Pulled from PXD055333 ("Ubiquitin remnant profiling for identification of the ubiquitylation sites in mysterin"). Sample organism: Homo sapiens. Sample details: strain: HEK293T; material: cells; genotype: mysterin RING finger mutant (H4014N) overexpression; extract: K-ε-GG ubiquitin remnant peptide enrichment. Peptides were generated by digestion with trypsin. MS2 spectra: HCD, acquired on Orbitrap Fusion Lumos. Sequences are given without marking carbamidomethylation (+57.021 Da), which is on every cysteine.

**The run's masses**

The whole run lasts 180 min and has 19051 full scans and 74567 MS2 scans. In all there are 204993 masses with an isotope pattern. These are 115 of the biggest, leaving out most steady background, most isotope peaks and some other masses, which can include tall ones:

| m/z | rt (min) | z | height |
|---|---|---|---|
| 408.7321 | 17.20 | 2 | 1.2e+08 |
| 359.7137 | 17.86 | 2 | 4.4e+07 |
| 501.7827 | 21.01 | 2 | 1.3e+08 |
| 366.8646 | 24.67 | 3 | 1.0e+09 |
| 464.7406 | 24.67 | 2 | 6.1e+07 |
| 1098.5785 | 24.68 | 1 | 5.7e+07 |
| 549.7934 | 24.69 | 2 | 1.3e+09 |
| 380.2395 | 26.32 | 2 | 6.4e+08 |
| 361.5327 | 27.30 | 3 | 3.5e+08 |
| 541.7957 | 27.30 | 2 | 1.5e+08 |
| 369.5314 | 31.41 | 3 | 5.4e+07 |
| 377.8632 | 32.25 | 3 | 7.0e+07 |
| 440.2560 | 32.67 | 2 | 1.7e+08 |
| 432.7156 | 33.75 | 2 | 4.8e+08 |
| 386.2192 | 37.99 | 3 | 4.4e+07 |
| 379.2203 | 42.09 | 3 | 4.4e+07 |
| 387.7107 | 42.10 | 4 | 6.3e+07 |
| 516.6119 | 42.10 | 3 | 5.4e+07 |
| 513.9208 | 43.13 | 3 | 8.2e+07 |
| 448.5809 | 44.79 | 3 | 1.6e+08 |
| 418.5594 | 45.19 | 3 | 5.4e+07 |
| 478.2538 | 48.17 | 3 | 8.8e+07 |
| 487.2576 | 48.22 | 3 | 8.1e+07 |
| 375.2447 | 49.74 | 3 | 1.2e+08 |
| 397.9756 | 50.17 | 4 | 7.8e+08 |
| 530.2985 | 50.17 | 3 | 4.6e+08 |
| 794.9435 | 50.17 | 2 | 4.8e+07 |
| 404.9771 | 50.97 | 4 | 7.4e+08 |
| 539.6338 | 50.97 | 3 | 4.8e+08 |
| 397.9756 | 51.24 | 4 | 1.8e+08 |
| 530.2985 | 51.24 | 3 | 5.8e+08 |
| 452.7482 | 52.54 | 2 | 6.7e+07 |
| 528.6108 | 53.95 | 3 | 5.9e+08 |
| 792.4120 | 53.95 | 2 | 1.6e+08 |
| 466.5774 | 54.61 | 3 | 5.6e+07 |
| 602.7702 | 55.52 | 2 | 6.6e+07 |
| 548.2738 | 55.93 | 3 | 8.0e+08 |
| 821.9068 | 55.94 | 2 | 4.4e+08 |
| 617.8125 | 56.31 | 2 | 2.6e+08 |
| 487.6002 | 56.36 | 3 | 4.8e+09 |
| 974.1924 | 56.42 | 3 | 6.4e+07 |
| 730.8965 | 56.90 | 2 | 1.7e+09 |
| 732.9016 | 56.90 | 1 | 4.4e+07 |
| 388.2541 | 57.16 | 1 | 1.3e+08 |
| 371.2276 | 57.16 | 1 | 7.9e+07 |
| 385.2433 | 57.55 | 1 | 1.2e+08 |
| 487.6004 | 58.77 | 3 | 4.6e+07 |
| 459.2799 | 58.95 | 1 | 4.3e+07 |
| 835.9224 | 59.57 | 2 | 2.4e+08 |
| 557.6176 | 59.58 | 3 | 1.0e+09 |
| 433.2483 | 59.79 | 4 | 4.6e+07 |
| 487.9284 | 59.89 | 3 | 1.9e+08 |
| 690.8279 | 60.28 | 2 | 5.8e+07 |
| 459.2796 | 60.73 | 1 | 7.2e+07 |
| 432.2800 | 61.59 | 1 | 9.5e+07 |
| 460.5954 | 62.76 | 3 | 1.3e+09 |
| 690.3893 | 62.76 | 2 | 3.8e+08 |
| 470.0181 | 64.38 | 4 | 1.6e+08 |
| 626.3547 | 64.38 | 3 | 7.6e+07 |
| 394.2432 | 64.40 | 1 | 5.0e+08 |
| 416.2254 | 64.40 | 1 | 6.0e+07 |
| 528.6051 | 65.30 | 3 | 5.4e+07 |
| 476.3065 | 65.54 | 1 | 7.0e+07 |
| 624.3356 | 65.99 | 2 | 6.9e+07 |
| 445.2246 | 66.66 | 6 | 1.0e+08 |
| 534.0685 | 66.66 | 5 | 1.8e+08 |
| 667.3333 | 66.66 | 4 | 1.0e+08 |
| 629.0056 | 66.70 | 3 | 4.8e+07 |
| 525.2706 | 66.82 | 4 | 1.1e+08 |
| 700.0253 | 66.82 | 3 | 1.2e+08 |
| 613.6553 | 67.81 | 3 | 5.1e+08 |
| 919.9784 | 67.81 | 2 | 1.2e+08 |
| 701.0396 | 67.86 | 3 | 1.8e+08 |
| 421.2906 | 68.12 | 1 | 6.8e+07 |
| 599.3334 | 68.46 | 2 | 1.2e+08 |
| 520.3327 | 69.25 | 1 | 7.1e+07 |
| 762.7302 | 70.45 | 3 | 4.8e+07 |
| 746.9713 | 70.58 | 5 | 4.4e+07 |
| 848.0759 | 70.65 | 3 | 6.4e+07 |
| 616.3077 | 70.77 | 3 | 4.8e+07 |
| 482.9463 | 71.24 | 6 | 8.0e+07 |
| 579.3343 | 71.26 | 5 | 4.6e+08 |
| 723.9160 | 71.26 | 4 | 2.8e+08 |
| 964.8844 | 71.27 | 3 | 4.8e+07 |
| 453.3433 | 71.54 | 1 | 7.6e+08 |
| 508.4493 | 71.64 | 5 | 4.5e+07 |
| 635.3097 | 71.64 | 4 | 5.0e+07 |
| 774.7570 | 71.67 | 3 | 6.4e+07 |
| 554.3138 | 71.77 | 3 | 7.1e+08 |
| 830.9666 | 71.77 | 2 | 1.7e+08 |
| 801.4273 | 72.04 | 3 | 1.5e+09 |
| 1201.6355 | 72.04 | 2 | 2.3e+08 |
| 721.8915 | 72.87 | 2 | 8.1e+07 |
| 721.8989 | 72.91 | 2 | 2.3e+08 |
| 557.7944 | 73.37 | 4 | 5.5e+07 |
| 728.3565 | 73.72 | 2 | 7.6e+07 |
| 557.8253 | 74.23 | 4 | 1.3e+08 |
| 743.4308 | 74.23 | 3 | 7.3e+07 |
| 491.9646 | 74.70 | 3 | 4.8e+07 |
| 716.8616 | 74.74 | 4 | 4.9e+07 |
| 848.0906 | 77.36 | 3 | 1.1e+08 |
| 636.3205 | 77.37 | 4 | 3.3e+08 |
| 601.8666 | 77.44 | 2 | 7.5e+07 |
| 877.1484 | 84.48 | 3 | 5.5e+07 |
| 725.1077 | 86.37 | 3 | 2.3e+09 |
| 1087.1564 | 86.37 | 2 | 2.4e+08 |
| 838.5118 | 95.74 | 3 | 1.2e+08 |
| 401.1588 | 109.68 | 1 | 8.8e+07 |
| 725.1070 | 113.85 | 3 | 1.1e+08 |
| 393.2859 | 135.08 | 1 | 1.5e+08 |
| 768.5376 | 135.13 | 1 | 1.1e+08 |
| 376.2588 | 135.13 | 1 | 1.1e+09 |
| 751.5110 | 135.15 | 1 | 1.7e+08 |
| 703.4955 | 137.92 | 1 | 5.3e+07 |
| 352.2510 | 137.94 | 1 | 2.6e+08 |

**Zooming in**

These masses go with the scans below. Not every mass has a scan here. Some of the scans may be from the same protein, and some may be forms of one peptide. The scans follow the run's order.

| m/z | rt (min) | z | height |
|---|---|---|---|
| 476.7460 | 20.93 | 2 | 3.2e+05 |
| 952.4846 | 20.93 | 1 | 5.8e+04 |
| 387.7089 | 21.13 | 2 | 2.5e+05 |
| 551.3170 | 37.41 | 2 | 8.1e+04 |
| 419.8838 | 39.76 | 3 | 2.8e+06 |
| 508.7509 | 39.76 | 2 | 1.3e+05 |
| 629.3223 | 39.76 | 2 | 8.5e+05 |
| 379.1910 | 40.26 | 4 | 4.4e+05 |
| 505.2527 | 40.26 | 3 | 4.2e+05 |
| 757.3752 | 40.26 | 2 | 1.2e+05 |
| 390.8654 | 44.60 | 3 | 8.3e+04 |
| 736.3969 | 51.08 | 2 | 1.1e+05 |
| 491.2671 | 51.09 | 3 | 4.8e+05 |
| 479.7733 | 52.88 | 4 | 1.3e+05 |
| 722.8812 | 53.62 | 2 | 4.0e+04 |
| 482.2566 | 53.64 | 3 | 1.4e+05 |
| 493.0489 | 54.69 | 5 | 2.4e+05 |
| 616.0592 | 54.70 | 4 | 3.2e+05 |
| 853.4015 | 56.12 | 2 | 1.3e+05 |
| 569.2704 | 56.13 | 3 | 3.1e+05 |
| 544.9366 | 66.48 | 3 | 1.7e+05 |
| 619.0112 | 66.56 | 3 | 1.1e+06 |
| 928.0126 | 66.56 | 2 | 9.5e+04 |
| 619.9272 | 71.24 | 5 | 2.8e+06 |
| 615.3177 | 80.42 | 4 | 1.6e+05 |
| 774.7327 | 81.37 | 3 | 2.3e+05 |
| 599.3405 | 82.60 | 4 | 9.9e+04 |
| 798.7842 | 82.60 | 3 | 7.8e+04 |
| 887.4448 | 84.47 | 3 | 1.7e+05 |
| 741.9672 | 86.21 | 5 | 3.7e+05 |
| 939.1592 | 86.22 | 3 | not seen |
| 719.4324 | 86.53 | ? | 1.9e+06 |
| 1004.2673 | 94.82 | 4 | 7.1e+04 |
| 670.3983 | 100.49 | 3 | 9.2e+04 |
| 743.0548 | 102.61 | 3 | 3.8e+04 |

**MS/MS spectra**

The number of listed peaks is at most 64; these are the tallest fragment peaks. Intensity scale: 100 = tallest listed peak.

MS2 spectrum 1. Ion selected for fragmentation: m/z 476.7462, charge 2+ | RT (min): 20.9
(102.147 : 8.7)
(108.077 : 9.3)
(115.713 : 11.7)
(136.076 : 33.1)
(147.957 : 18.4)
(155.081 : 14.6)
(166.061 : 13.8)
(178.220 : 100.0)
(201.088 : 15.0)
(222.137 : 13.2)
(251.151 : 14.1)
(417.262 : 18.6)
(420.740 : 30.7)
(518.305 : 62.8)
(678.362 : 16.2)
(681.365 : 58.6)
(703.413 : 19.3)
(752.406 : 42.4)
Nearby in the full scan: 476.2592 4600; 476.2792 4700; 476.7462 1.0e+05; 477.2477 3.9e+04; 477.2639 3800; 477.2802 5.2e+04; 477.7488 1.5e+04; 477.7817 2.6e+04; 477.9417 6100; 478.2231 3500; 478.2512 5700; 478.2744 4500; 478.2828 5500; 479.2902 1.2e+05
Annotation:
* 417.262 = y2 +K(gg)R
* 518.305 = y3 +T
* 681.365 = y4 +Y
* 752.406 = y5 +A
* 201.088 = b2 +EA
* 136.076 = Y immonium
Best candidate: EAAYTK(gg)R [near certain]
From: Thymidine kinase, cytosolic (TK1, P04183)

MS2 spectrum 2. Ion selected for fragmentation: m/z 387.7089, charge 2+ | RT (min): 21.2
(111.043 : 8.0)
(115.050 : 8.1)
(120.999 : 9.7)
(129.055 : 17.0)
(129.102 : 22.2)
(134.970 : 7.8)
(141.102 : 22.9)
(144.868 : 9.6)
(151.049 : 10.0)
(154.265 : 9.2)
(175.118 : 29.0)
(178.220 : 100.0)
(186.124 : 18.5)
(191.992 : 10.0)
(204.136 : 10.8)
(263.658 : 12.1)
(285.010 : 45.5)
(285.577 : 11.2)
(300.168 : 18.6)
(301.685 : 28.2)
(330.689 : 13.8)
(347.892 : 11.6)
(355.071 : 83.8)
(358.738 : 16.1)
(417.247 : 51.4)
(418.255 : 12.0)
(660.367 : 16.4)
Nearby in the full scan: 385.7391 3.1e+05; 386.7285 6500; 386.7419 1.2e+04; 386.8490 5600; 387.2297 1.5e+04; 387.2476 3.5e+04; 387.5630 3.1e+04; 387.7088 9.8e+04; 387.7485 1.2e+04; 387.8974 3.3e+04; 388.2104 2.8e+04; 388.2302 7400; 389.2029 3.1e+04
Annotation: nothing assigned
Best candidate: not identified

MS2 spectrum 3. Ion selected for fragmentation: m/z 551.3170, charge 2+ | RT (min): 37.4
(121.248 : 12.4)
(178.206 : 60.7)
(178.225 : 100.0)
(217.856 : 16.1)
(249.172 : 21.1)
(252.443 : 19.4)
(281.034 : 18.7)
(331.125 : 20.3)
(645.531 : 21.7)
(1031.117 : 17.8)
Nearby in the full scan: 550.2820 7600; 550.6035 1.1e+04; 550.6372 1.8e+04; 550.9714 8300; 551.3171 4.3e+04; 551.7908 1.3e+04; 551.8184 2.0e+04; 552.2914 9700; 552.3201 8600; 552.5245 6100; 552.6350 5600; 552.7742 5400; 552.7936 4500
Annotation:
* 331.125 = b3 +NSE
Best candidate: NSEVVAIK(gg)K [toss-up]
From: Serine/threonine-protein kinase TAO2 (TAOK2, Q9UL54), if the peptide is right

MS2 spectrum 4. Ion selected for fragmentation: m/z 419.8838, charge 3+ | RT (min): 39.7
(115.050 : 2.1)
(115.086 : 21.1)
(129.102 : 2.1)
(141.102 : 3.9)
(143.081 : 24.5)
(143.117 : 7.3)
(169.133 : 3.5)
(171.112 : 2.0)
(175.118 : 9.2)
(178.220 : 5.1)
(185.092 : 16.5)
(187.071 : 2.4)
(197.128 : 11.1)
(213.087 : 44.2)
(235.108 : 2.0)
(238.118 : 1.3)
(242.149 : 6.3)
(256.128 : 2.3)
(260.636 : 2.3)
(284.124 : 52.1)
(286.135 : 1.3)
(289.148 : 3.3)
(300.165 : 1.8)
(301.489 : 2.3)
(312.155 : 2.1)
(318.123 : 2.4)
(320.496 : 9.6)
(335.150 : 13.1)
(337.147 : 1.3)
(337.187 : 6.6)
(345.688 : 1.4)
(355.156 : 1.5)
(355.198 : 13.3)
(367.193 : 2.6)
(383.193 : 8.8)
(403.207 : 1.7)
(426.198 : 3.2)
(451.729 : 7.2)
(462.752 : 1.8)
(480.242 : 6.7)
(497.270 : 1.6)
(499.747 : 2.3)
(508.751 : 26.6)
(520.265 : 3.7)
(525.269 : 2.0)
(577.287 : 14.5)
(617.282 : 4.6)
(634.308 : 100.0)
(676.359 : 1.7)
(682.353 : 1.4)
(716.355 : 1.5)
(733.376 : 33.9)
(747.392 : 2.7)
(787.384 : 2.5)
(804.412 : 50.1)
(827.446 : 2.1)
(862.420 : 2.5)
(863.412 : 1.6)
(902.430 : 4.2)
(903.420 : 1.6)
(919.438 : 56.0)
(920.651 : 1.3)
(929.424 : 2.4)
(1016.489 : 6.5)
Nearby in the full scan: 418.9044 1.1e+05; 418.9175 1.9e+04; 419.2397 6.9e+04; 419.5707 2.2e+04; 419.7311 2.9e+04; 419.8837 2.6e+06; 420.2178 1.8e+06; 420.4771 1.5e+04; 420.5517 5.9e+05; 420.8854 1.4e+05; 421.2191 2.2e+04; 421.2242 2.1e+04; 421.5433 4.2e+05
Annotation:
* 175.118 = y1 +R
* 335.150 = y2 +C
* 577.287 = y3 +K(gg)
* 289.148 = y3++
* 634.308 = y4 +G
* 733.376 = y5 +V
* 367.193 = y5++
* 804.412 = y6 +A
* 919.438 = y7 +D
* 1016.489 = y8 +P
* 508.751 = y8++
* 143.081 = b2 +AA
* 242.149 = b3 +V
* 525.269 = b6 +PDA
* 318.123 = y2-NH3
* 617.282 = y4-NH3
* 716.355 = y5-NH3
* 787.384 = y6-NH3
* 499.747 = y8-H2O++
* 115.086 = a2
* 497.270 = a6
* 143.117 = internal AV-CO
* 169.133 = internal VP-CO
* 171.112 = internal AV
* 185.092 = internal PD-CO
* 187.071 = internal DA
* 197.128 = internal VP
* 213.087 = internal PD
* 284.124 = internal PDA
* 300.165 = internal GK(gg)
* 312.155 = internal VPD
* 383.193 = internal AVPD
* 682.353 = internal PDAVGK(gg)
Best candidate: AAVPDAVGK(gg)CR [near certain]
From: Sodium/potassium-transporting ATPase subunit alpha-1 (ATP1A1, P05023) (or a close relative)

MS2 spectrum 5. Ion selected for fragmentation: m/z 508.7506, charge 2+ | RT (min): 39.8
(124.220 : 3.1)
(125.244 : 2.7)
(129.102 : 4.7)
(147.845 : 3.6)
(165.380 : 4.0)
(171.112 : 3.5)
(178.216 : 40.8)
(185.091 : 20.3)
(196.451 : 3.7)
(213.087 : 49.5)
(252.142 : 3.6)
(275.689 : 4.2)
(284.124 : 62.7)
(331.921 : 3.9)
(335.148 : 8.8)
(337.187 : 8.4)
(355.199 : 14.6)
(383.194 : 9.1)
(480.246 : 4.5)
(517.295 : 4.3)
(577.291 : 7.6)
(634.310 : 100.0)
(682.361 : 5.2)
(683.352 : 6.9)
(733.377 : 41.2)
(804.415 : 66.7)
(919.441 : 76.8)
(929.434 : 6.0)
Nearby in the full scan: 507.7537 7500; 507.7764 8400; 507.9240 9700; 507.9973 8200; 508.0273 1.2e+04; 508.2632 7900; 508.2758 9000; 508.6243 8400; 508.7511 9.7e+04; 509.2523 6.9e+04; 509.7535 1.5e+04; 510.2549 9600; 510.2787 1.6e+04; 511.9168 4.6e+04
Against scan 4, this peptide measures about 241.14 Da lighter. The two peak together, so the shorter may have broken off the longer in the ion source. Recurring here: scan 4's y2, y3, y4, y5, y6 and y7. Moved by the same mass: scan 4's b6 to 284.124 (b3 here).
Annotation:
* 335.148 = y2 +CR
* 577.291 = y3 +K(gg)
* 634.310 = y4 +G
* 733.377 = y5 +V
* 804.415 = y6 +A
* 919.441 = y7 +D
* 213.087 = b2 +PD
* 284.124 = b3 +A
* 383.194 = b4 +V
* 682.361 = b6 +GK(gg)
* 185.091 = a2
* 355.199 = a4
* 171.112 = internal AV
Best candidate: PDAVGK(gg)CR [near certain]
From: Sodium/potassium-transporting ATPase subunit alpha-1 (ATP1A1, P05023) (or a close relative)

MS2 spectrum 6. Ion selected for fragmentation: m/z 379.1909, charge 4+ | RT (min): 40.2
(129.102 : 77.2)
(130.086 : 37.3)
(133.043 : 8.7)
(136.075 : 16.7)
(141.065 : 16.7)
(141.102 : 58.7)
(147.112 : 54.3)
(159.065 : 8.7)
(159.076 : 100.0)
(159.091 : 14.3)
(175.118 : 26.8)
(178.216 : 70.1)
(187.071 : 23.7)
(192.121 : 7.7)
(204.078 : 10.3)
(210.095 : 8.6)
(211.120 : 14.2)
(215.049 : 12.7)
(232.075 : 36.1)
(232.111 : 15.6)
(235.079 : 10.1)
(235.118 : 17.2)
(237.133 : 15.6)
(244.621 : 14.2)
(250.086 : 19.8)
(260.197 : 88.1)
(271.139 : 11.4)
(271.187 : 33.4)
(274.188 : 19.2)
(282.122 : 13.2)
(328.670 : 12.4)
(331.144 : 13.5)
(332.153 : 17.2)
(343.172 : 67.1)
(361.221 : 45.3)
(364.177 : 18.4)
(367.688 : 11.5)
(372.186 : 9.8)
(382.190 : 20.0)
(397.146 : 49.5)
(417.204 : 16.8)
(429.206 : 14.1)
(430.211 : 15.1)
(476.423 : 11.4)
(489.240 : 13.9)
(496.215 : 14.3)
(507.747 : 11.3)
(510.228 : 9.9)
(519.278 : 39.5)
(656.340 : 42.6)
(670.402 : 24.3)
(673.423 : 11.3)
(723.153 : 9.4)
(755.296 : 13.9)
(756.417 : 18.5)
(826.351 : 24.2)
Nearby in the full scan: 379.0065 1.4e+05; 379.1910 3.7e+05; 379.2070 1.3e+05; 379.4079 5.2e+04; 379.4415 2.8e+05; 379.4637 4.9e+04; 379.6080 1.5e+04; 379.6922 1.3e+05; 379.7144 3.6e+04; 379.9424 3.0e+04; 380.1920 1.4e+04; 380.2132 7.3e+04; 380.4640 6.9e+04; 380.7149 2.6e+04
Annotation:
* 147.112 = y1 +K
* 260.197 = y2 +L
* 519.278 = y5 +GSD
* 656.340 = y6 +H
* 328.670 = y6++
* 507.747 = y9++ +CVV
* 187.071 = b2 +DA
* 429.206 = b3 +K(gg)
* 129.102 = y1-H2O
* 130.086 = y1-NH3
* 489.240 = b8-H2O++
* 159.076 = a2
* 331.144 = internal ACV
* 397.146 = internal HGSD
* 430.211 = internal ACVV
* 133.043 = C(cam) immonium
Best candidate: DAK(gg)ACVVHGSDLK [near certain]
From: Sodium/potassium-transporting ATPase subunit alpha-1 (ATP1A1, P05023)

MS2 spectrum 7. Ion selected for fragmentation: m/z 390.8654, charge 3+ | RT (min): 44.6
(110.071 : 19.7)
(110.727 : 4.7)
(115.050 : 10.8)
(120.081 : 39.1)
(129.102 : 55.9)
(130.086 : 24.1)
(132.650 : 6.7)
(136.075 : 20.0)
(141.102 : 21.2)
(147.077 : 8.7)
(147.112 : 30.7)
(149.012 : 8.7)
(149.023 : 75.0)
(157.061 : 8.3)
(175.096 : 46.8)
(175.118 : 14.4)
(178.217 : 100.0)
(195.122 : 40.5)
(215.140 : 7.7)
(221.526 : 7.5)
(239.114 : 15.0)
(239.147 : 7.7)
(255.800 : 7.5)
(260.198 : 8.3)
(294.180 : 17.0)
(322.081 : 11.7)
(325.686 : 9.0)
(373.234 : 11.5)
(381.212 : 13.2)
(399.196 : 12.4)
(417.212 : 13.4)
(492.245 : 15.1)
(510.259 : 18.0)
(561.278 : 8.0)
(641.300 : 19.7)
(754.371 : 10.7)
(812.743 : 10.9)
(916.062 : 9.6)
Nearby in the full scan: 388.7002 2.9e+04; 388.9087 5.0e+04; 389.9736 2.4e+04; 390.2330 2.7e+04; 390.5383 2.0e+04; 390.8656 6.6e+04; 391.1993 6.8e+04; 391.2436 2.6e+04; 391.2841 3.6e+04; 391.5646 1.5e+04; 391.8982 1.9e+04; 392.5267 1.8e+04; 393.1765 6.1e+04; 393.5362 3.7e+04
Annotation:
* 147.112 = y1 +K
* 294.180 = y2 +F
* 381.212 = y3 +S
* 510.259 = y4 +E
* 641.300 = y5 +M
* 754.371 = y6 +I
* 417.212 = b3 +SSK(gg)
* 129.102 = y1-H2O
* 130.086 = y1-NH3
* 492.245 = y4-H2O
* 157.061 = b2-H2O
* 399.196 = b3-H2O
* 147.077 = a2
* 120.081 = F immonium
Best candidate: SSK(gg)IMESFK [near certain]
From: Sodium/potassium-transporting ATPase subunit alpha-1 (ATP1A1, P05023) (or a close relative)

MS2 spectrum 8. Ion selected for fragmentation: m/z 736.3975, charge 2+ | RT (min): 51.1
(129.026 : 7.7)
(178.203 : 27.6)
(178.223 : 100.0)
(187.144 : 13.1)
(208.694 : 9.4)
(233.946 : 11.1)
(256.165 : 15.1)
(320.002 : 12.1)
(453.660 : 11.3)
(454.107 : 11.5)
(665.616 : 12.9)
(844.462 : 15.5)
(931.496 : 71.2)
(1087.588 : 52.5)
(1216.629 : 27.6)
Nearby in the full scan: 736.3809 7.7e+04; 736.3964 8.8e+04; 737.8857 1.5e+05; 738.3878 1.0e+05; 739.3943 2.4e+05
Annotation:
* 844.462 = y6
* 931.496 = y7 +S
* 1087.588 = y9 +GV
* 1216.629 = y10 +E
* 256.165 = b3 +AAL
Best candidate: AALEGVSK(gg)DLQAR [very likely]
From: E3 ubiquitin-protein ligase TRIM32 (TRIM32, Q13049)

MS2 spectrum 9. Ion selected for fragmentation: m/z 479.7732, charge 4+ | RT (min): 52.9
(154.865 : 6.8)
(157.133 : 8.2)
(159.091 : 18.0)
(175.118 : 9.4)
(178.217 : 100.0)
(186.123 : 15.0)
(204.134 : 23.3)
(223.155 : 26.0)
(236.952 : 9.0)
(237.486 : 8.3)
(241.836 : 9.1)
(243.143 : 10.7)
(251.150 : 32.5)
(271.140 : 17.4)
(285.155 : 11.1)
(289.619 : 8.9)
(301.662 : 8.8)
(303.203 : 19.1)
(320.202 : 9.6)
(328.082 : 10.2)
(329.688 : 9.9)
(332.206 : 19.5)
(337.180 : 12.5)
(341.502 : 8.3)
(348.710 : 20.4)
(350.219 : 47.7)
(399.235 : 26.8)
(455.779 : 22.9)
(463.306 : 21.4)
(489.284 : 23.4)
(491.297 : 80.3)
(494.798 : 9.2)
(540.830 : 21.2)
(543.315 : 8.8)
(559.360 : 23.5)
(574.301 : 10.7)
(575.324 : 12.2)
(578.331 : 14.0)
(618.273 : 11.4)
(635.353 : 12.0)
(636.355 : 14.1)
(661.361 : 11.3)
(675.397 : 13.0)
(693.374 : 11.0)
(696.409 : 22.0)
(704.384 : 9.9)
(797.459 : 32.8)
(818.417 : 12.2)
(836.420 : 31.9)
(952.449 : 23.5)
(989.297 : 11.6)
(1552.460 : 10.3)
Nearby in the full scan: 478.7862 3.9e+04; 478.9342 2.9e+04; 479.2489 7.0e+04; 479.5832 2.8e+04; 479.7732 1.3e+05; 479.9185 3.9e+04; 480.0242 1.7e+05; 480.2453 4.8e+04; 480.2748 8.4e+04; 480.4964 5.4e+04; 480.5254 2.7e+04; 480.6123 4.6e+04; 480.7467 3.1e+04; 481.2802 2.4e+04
Annotation:
* 559.360 = y4
* 696.409 = y5 +H
* 348.710 = y5++
* 797.459 = y6 +T
* 399.235 = y6++
* 455.779 = y7++ +I
* 491.297 = y8++ +A
* 540.830 = y9++ +V
* 251.150 = b2 +HI
* 350.219 = b3 +V
* 463.306 = b4 +I
* 578.331 = b5 +D
* 635.353 = b6 +G
* 836.420 = b8 +SN
* 661.361 = y12-NH3++
* 332.206 = b3-H2O
* 818.417 = b8-H2O
* 223.155 = a2
* 285.155 = internal NVA
Best candidate: HIVIDGSNVAITHGLK(gg)K [very likely]; or HIVIDGSNVAITHGLKK(gg) [long shot]
Too few site-determining ions to place the modification firmly.
From: NEDD4-binding protein 1 (N4BP1, O75113)

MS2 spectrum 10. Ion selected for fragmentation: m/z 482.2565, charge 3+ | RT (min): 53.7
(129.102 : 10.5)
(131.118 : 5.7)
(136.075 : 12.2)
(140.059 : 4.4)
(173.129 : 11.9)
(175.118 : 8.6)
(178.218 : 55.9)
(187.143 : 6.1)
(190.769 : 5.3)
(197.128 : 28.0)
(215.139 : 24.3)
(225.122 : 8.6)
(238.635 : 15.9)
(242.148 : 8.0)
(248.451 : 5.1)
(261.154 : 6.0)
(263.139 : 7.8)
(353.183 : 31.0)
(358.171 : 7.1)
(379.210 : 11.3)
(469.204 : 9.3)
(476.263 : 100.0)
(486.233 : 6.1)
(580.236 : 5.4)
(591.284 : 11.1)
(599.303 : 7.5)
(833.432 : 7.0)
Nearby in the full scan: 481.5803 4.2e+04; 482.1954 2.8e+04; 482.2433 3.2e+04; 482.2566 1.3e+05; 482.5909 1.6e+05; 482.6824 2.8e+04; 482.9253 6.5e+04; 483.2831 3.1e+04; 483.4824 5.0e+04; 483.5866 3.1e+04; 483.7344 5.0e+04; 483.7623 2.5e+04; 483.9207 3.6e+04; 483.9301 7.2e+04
Annotation:
* 175.118 = y1 +R
* 379.210 = y3 +GF
* 476.263 = y4 +P
* 238.635 = y4++
* 591.284 = y5 +D
* 833.432 = y6 +K(gg)
* 225.122 = b2-H2O
* 353.183 = b3-H2O
* 215.139 = a2
* 242.148 = internal IQ
* 358.171 = internal K(gg)D
* 486.233 = internal QK(gg)D
Best candidate: EIQLQK(gg)DPGFR [near certain]
From: Cyclin-dependent kinase 17 (CDK17, Q00537)

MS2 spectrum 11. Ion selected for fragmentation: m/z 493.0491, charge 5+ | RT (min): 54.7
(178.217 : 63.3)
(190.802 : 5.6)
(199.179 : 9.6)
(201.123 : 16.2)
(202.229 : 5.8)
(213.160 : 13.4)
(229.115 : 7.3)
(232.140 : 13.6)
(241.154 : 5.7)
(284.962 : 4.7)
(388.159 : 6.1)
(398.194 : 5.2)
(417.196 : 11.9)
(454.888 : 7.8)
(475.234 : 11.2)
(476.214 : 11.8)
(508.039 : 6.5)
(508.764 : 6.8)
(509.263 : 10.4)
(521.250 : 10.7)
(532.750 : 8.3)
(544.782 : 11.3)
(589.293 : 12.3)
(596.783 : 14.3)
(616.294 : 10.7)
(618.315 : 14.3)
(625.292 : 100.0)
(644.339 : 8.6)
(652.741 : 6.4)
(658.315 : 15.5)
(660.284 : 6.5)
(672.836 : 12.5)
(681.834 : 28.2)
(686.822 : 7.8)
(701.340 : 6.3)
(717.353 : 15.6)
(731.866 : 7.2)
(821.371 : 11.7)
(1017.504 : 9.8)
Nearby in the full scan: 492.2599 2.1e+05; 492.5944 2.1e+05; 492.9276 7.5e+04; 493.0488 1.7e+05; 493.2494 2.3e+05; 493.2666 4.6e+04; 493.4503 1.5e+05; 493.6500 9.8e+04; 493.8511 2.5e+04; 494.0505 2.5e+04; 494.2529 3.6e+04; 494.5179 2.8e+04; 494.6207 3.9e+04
Annotation:
* 521.250 = y4
* 658.315 = y5 +H
* 821.371 = y6 +Y
* 475.234 = y7++ +K
* 532.750 = y8++ +D
* 596.783 = y10++ +GA
* 398.194 = y10+++
* 625.292 = y11++ +G
* 417.196 = y11+++
* 681.834 = y12++ +I
* 454.888 = y12+++
* 616.294 = y11-H2O++
* 672.836 = y12-H2O++
* 213.160 = internal VI
* 388.159 = internal YHS
Best candidate: LGTEK(gg)EVEVIGGADKYHSVCR [very likely]
From: Thymidine kinase, cytosolic (TK1, P04183)

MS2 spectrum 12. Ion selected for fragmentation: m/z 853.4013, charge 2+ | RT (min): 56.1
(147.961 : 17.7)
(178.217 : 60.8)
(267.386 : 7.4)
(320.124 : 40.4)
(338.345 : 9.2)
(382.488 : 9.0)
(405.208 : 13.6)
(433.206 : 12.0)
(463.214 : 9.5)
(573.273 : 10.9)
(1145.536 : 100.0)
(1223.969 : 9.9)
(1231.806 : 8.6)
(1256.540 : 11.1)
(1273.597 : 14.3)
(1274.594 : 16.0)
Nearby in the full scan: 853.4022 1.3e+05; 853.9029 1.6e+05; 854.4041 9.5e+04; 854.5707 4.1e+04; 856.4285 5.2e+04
Annotation:
* 1145.536 = y9
* 573.273 = y9++
* 1273.597 = y10 +Q
* 320.124 = b3 +DFG
* 433.206 = b4 +I
* 1274.594 = y10 isotope
Best candidate: DFGIQPVEDK(gg)GACR [very likely]
From: Ataxin-7-like protein 3B (ATXN7L3B, Q96GX2)

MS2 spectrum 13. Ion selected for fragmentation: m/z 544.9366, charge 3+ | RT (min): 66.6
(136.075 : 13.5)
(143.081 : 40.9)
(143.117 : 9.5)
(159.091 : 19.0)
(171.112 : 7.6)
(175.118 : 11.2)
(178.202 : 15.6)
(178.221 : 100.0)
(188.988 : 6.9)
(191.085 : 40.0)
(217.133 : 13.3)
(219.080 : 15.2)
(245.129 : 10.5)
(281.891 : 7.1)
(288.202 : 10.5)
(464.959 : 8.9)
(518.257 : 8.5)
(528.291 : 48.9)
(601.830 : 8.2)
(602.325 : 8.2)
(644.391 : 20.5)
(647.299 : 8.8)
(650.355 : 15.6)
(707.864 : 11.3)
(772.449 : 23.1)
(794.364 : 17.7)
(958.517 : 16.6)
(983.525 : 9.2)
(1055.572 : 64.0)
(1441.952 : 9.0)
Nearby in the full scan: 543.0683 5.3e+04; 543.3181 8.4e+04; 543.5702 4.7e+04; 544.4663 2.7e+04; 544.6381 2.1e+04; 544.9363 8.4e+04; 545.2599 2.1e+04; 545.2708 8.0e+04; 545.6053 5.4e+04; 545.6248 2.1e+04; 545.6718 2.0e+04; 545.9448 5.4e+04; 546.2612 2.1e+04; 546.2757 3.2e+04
Annotation:
* 175.118 = y1 +R
* 644.391 = y4 +QK(gg)V
* 772.449 = y5 +Q
* 958.517 = y6 +W
* 1055.572 = y7 +P
* 528.291 = y7++
* 601.830 = y8++ +F
* 650.355 = y9++ +P
* 707.864 = y10++ +D
* 219.080 = b2 +SM
* 191.085 = a2
* 217.133 = internal PF-CO
* 245.129 = internal PF
* 159.091 = W immonium
Best candidate: SMDPFPWQQK(gg)VR [near certain]
From: LIM domain kinase 2 (LIMK2, P53671)

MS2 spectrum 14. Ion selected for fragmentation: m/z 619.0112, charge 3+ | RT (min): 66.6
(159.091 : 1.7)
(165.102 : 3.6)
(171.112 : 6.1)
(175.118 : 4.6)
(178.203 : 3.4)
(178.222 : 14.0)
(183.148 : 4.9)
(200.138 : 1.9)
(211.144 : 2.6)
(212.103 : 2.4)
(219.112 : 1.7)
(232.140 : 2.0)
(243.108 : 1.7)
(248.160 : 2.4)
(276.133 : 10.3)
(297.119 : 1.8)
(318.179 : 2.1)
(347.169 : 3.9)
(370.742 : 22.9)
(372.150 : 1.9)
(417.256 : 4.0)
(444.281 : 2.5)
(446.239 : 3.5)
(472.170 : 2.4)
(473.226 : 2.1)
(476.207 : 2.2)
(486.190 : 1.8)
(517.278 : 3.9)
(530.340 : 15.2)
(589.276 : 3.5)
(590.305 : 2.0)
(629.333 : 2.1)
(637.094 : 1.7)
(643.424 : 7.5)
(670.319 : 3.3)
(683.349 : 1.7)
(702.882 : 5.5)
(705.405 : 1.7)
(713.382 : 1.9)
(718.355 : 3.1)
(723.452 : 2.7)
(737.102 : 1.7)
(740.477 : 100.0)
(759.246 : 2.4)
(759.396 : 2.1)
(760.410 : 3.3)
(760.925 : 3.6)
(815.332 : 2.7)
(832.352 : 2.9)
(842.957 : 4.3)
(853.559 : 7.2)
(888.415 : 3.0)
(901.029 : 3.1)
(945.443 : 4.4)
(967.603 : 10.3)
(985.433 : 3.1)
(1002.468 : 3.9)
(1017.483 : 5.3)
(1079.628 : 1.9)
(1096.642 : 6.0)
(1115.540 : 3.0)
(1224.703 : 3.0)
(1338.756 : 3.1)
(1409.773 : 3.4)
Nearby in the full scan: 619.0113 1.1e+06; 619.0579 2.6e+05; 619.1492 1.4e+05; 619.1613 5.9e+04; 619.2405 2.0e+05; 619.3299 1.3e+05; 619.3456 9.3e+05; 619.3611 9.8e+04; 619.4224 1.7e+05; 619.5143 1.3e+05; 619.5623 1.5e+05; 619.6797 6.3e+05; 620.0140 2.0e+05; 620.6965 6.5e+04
Annotation:
* 175.118 = y1 +R
* 417.256 = y2 +K(gg)
* 530.340 = y3 +L
* 643.424 = y4 +I
* 740.477 = y5 +P
* 370.742 = y5++
* 853.559 = y6 +L
* 967.603 = y7 +N
* 1096.642 = y8 +E
* 1224.703 = y9 +Q
* 1338.756 = y10 +N
* 1409.773 = y11 +A
* 705.405 = y11++
* 842.957 = y13++ +FQ
* 171.112 = b2 +AV
* 318.179 = b3 +F
* 446.239 = b4 +Q
* 517.278 = b5 +A
* 888.415 = b8 +NQE
* 1002.468 = b9 +N
* 1115.540 = b10 +L
* 723.452 = y5-NH3
* 1079.628 = y8-NH3
* 760.410 = y12-H2O++
* 985.433 = b9-NH3
* 183.148 = internal LP-CO
* 211.144 = internal LP
* 243.108 = internal NQ
* 276.133 = internal FQ
* 347.169 = internal FQA
* 372.150 = internal NQE
* 486.190 = internal NQEN
Best candidate: AVFQANQENLPILK(gg)R [near certain]
From: Sodium/potassium-transporting ATPase subunit alpha-1 (ATP1A1, P05023)

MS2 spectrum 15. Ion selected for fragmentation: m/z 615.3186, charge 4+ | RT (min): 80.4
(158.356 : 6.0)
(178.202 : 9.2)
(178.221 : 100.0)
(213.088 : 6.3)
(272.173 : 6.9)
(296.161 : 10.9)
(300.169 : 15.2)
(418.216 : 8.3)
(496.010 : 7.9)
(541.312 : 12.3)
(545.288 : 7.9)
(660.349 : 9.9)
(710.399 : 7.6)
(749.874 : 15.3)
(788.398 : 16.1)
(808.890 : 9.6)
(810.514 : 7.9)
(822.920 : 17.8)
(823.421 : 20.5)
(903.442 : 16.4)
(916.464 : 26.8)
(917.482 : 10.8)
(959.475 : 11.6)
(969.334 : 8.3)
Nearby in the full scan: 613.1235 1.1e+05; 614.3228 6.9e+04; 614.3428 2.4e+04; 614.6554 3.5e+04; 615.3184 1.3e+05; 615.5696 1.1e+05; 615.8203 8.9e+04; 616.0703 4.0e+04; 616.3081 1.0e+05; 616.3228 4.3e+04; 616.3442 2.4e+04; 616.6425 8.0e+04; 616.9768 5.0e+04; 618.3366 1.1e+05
Annotation:
* 545.288 = y8++
* 822.920 = y14++
* 959.475 = y16++ +LC
* 300.169 = b2 +IW
* 541.312 = b4 +LQ
* 272.173 = a2
* 823.421 = y14++ isotope
Best candidate: IWLQLCGAQEAVHSAK(gg)EYIK [toss-up]; or IWLQLCGAQEAVHSAKEYIK(gg) [long shot]
Too few site-determining ions to place the modification firmly.
From: NEDD4-binding protein 1 (N4BP1, O75113), if the peptide is right

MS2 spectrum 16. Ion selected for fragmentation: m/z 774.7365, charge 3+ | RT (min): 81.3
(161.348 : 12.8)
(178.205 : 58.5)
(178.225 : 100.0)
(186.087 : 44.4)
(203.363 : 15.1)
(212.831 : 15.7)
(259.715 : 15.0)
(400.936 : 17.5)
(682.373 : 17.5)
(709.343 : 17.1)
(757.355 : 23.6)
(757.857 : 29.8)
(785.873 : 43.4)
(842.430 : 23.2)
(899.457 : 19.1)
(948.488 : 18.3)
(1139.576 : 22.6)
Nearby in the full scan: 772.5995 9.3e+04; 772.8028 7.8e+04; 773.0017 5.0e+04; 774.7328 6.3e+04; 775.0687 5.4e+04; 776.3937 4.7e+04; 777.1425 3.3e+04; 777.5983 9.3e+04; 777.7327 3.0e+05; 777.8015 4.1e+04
Annotation:
* 757.355 = y12++
* 785.873 = y13++ +G
* 842.430 = y14++ +L
* 948.488 = y16++ +VI
* 186.087 = b2 +GQ
* 757.857 = y12++ isotope
Best candidate: GQIQVILGPM(ox)FSGK(gg)STELMR [toss-up]; or GQIQVILGPMFSGK(gg)STELM(ox)R [toss-up]
Too few site-determining ions to place the modification firmly.
From: Thymidine kinase, cytosolic (TK1, P04183)

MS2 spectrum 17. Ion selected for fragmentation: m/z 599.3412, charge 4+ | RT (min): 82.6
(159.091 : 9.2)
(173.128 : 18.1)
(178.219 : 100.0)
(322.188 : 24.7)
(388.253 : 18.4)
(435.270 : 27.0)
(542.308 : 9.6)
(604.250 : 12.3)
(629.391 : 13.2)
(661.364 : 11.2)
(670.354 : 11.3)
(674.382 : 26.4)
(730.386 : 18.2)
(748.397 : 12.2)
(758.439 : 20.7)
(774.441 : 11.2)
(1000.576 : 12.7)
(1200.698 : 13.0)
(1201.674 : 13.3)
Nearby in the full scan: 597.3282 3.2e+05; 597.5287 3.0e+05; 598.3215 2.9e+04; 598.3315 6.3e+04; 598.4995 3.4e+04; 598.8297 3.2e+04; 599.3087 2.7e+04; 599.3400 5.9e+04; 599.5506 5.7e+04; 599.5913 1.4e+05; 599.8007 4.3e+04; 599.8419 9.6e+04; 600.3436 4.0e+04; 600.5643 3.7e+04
Annotation:
* 388.253 = y3 +LQK
* 629.391 = y5 +IQ
* 758.439 = y6 +E
* 1000.576 = y7 +K(gg)
* 1200.698 = y9 +SL
* 674.382 = y10++ +F
* 774.441 = y12++ +SI
* 322.188 = b3 +IHA
* 435.270 = b4 +L
* 661.364 = b6 +PE
* 748.397 = b7 +S
* 730.386 = b7-H2O
Best candidate: IHALPESVSIFSLK(gg)EIQLQK [near certain]
From: Cyclin-dependent kinase 17 (CDK17, Q00537)

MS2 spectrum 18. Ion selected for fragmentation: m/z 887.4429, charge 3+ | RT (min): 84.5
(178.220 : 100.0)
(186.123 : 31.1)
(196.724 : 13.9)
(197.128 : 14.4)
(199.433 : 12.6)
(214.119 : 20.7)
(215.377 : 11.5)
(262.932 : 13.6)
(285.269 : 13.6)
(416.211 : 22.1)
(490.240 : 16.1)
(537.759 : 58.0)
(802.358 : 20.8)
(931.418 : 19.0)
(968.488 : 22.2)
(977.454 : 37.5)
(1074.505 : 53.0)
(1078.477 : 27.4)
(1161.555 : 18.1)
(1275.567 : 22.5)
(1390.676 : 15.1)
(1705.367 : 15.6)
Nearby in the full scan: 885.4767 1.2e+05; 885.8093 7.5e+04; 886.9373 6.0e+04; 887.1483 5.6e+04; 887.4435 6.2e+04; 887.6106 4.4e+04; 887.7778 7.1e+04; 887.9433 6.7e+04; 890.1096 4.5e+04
Annotation:
* 490.240 = y4
* 977.454 = y8
* 1074.505 = y9 +P
* 537.759 = y9++
* 1161.555 = y10 +S
* 1275.567 = y11 +N
Best candidate: IPDGYLEK(gg)LQINSPPFDQPMSR with an M+1 precursor [toss-up]
From: Cyclin-dependent kinase 17 (CDK17, Q00537), if the peptide is right

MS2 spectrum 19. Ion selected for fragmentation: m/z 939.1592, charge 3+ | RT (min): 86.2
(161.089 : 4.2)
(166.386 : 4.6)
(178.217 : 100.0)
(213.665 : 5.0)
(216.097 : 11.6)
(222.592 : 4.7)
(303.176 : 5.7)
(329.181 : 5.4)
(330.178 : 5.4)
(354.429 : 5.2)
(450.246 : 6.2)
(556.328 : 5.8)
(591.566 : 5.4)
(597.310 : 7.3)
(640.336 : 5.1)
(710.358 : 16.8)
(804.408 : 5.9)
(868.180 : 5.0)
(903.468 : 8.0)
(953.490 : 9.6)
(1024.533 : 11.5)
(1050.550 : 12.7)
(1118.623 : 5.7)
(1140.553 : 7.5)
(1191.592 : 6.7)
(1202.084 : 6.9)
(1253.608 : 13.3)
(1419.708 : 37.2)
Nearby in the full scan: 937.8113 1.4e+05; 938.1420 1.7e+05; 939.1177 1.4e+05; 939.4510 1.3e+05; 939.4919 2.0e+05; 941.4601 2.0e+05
Annotation:
* 804.408 = y8
* 903.468 = y9 +V
* 1050.550 = y10 +F
* 1419.708 = y14
* 710.358 = y14++
* 216.097 = b2 +SQ
* 329.181 = b3 +L
* 640.336 = b5-H2O
Best candidate: SQLSK(gg)PWGITALPSGQFVVTDVEGGK [toss-up]
From: E3 ubiquitin-protein ligase TRIM32 (TRIM32, Q13049), if the peptide is right

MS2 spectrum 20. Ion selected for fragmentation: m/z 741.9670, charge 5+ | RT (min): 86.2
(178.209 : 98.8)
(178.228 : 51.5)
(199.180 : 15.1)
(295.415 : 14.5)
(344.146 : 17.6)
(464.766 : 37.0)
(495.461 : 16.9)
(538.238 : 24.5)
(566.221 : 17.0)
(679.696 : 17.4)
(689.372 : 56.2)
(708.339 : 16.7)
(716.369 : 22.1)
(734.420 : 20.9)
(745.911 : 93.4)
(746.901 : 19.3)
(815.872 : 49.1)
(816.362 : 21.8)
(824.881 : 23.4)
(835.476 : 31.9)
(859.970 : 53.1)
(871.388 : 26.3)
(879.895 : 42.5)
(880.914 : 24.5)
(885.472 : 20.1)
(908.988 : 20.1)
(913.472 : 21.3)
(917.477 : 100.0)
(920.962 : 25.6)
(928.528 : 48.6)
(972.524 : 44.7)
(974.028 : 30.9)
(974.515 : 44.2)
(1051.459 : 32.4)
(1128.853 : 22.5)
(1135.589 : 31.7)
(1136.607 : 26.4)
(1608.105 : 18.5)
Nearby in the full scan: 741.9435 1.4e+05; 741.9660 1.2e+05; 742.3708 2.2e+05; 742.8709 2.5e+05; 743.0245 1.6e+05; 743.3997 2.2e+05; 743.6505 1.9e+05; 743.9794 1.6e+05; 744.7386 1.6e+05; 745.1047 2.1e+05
Annotation:
* 734.420 = y6
* 835.476 = y7 +T
* 972.524 = y8 +H
* 1135.589 = y9 +Y
* 689.372 = y10++ +K(gg)
* 745.911 = y11++ +L
* 859.970 = y13++ +DI
* 917.477 = y14++ +D
* 974.028 = y15++ +L
* 815.872 = b15++
* 879.895 = b16++ +Q
* 1051.459 = b19++ +LDD
* 871.388 = b16-NH3++
* 344.146 = internal LDD
Best candidate: ACVVHGSDLKDMTSEQLDDILK(gg)YHTEIVFAR with an M+1 precursor [very likely]
From: Sodium/potassium-transporting ATPase subunit alpha-1 (ATP1A1, P05023)

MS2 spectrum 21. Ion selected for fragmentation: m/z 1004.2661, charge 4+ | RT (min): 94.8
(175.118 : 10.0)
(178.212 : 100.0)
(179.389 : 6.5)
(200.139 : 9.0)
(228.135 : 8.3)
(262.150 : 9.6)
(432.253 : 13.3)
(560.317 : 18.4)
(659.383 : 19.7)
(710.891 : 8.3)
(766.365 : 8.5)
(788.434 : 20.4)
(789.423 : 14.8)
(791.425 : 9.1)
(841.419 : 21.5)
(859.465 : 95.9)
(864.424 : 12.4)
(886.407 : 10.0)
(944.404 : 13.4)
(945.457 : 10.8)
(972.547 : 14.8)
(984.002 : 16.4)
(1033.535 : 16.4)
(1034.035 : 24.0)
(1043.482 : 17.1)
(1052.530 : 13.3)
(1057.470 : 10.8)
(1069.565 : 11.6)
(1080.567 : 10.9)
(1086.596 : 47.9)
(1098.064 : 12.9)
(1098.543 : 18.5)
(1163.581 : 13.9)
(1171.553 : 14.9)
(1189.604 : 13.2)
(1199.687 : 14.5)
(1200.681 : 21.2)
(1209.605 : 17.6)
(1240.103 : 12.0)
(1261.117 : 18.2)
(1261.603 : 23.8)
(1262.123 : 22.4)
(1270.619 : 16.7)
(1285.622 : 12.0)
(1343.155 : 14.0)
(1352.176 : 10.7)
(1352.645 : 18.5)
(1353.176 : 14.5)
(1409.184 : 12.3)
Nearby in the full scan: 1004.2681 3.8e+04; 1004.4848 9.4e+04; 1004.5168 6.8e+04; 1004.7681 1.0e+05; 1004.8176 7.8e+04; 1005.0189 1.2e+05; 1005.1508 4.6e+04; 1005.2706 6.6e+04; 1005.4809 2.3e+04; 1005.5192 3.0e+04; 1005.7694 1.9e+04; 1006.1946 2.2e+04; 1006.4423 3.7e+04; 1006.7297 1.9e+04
Annotation:
* 175.118 = y1 +R
* 262.150 = y2 +S
* 432.253 = y4 +AV
* 560.317 = y5 +Q
* 659.383 = y6 +V
* 788.434 = y7 +E
* 859.465 = y8 +A
* 972.547 = y9 +I
* 1086.596 = y10 +N
* 1199.687 = y11 +L
* 1080.567 = b10
* 1209.605 = b11 +E
* 984.002 = b17++
* 1033.535 = b18++ +V
* 1098.064 = b19++ +E
* 1052.530 = b27+++
* 1069.565 = y10-NH3
* 1261.117 = b22-H2O++
* 1261.603 = b22-NH3++
* 1343.155 = b23-NH3++
* 200.139 = internal QV-CO
* 228.135 = internal QV
* 1034.035 = b18++ isotope
* 1200.681 = y11 isotope
Best candidate: KFFTGSLAEVEK(gg)SNSQVVEEQSYLLNIAEVQAVSR [very likely]
From: E3 ubiquitin-protein ligase TRIM32 (TRIM32, Q13049)

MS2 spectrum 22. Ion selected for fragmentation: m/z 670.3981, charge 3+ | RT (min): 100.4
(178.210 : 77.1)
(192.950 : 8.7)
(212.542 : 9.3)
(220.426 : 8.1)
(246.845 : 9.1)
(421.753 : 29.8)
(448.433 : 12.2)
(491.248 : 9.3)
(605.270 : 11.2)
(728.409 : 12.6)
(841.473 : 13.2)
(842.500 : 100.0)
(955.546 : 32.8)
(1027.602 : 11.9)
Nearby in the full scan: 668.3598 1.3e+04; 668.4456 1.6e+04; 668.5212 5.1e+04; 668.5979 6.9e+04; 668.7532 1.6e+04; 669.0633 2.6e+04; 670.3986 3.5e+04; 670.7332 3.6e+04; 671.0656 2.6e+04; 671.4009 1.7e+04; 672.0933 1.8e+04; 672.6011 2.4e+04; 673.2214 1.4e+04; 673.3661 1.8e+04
Annotation:
* 842.500 = y8
* 421.753 = y8++
* 728.409 = b6
* 955.546 = b8 +LN
Best candidate: K(gg)PFGAILNLVPLAESVVK [toss-up]
From: Thymidine kinase, cytosolic (TK1, P04183), if the peptide is right

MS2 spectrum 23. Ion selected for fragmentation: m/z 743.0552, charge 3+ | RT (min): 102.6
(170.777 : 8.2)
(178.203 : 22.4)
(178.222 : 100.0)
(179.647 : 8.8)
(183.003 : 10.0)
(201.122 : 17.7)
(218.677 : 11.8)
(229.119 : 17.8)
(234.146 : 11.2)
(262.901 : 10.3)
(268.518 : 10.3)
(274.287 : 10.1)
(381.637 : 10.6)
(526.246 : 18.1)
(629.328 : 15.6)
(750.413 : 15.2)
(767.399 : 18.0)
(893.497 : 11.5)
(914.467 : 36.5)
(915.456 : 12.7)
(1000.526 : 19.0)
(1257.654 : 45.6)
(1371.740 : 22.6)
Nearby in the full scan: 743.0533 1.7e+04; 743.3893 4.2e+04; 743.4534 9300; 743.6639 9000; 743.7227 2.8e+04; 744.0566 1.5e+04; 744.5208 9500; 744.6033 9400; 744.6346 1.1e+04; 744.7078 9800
Annotation:
* 234.146 = y2 +SK
* 526.246 = y4 +YE
* 767.399 = y6 +LQ
* 914.467 = y7 +F
* 1257.654 = y9 +TK(gg)
* 629.328 = y9++
* 229.119 = b2 +LD
* 201.122 = a2
Best candidate: LDSEGIELITK(gg)FLQYESK [very likely]
From: Cyclin-dependent kinase 17 (CDK17, Q00537)

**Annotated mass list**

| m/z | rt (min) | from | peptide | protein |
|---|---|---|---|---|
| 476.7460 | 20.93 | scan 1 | EAAYTK(gg)R | TK1 |
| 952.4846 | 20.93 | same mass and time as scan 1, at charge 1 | EAAYTK(gg)R | TK1 |
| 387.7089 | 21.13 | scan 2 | unassigned | - |
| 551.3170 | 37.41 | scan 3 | NSEVVAIK(gg)K (uncertain) | TAOK2, if the peptide is right |
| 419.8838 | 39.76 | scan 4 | AAVPDAVGK(gg)CR | ATP1A1 (or a close relative) |
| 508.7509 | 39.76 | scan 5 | PDAVGK(gg)CR | ATP1A1 (or a close relative) |
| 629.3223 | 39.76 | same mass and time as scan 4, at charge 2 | AAVPDAVGK(gg)CR | ATP1A1 (or a close relative) |
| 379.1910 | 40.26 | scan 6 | DAK(gg)ACVVHGSDLK | ATP1A1 |
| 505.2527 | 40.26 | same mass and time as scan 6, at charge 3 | DAK(gg)ACVVHGSDLK | ATP1A1 |
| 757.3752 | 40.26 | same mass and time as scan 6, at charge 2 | DAK(gg)ACVVHGSDLK | ATP1A1 |
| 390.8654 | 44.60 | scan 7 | SSK(gg)IMESFK | ATP1A1 (or a close relative) |
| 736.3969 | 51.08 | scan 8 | AALEGVSK(gg)DLQAR | TRIM32 |
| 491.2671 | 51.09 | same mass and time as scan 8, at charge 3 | AALEGVSK(gg)DLQAR | TRIM32 |
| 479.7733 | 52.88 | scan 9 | HIVIDGSNVAITHGLK(gg)K (site uncertain) | N4BP1 |
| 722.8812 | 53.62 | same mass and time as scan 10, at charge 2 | EIQLQK(gg)DPGFR | CDK17 |
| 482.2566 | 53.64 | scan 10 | EIQLQK(gg)DPGFR | CDK17 |
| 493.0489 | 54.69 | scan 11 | LGTEK(gg)EVEVIGGADKYHSVCR | TK1 |
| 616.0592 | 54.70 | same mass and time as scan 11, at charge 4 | LGTEK(gg)EVEVIGGADKYHSVCR | TK1 |
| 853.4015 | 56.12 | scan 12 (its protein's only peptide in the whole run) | DFGIQPVEDK(gg)GACR | ATXN7L3B (rests on one peptide) |
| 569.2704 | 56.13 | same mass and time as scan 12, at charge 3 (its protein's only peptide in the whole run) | DFGIQPVEDK(gg)GACR | ATXN7L3B (rests on one peptide) |
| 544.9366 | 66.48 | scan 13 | SMDPFPWQQK(gg)VR | LIMK2 |
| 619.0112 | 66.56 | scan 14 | AVFQANQENLPILK(gg)R | ATP1A1 |
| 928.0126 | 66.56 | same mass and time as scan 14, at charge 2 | AVFQANQENLPILK(gg)R | ATP1A1 |
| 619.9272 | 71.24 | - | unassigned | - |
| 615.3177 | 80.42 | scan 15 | IWLQLCGAQEAVHSAK(gg)EYIK (uncertain) | N4BP1, if the peptide is right |
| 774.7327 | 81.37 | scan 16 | GQIQVILGPM(ox)FSGK(gg)STELMR (site uncertain) | TK1 |
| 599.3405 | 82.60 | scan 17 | IHALPESVSIFSLK(gg)EIQLQK | CDK17 |
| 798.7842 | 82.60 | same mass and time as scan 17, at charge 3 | IHALPESVSIFSLK(gg)EIQLQK | CDK17 |
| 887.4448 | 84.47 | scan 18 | IPDGYLEK(gg)LQINSPPFDQPMSR with an M+1 precursor (uncertain) | CDK17, if the peptide is right |
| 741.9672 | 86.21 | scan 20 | ACVVHGSDLKDMTSEQLDDILK(gg)YHTEIVFAR with an M+1 precursor | ATP1A1 |
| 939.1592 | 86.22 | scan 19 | SQLSK(gg)PWGITALPSGQFVVTDVEGGK (uncertain) | TRIM32, if the peptide is right |
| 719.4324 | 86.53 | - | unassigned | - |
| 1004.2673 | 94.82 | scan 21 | KFFTGSLAEVEK(gg)SNSQVVEEQSYLLNIAEVQAVSR | TRIM32 |
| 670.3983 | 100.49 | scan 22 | K(gg)PFGAILNLVPLAESVVK (uncertain) | TK1, if the peptide is right |
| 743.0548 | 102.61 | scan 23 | LDSEGIELITK(gg)FLQYESK | CDK17 |

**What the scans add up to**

- Scans 1, 11 and 16: 3 peptides of Thymidine kinase, cytosolic (TK1, P04183). These scans cover residues 19-38 and 159-186 of its 234 residues. Scan 22 may belong here too.
- Scans 4, 5, 6, 7, 14 and 20: 6 peptides of Sodium/potassium-transporting ATPase subunit alpha-1 (ATP1A1, P05023). These scans cover residues 154-162, 431-445, 597-607 and 659-692 of its 1023 residues. 3 of the peptides could also come from a close relative.
- Scans 8 and 21: 2 peptides of E3 ubiquitin-protein ligase TRIM32 (TRIM32, Q13049). These scans cover residues 168-180 and 204-238 of its 653 residues. Scan 19 may belong here too.
- Scans 10, 17 and 23: 3 peptides of Cyclin-dependent kinase 17 (CDK17, Q00537). These scans cover residues 442-459 and 480-504 of its 523 residues. Scan 18 may belong here too.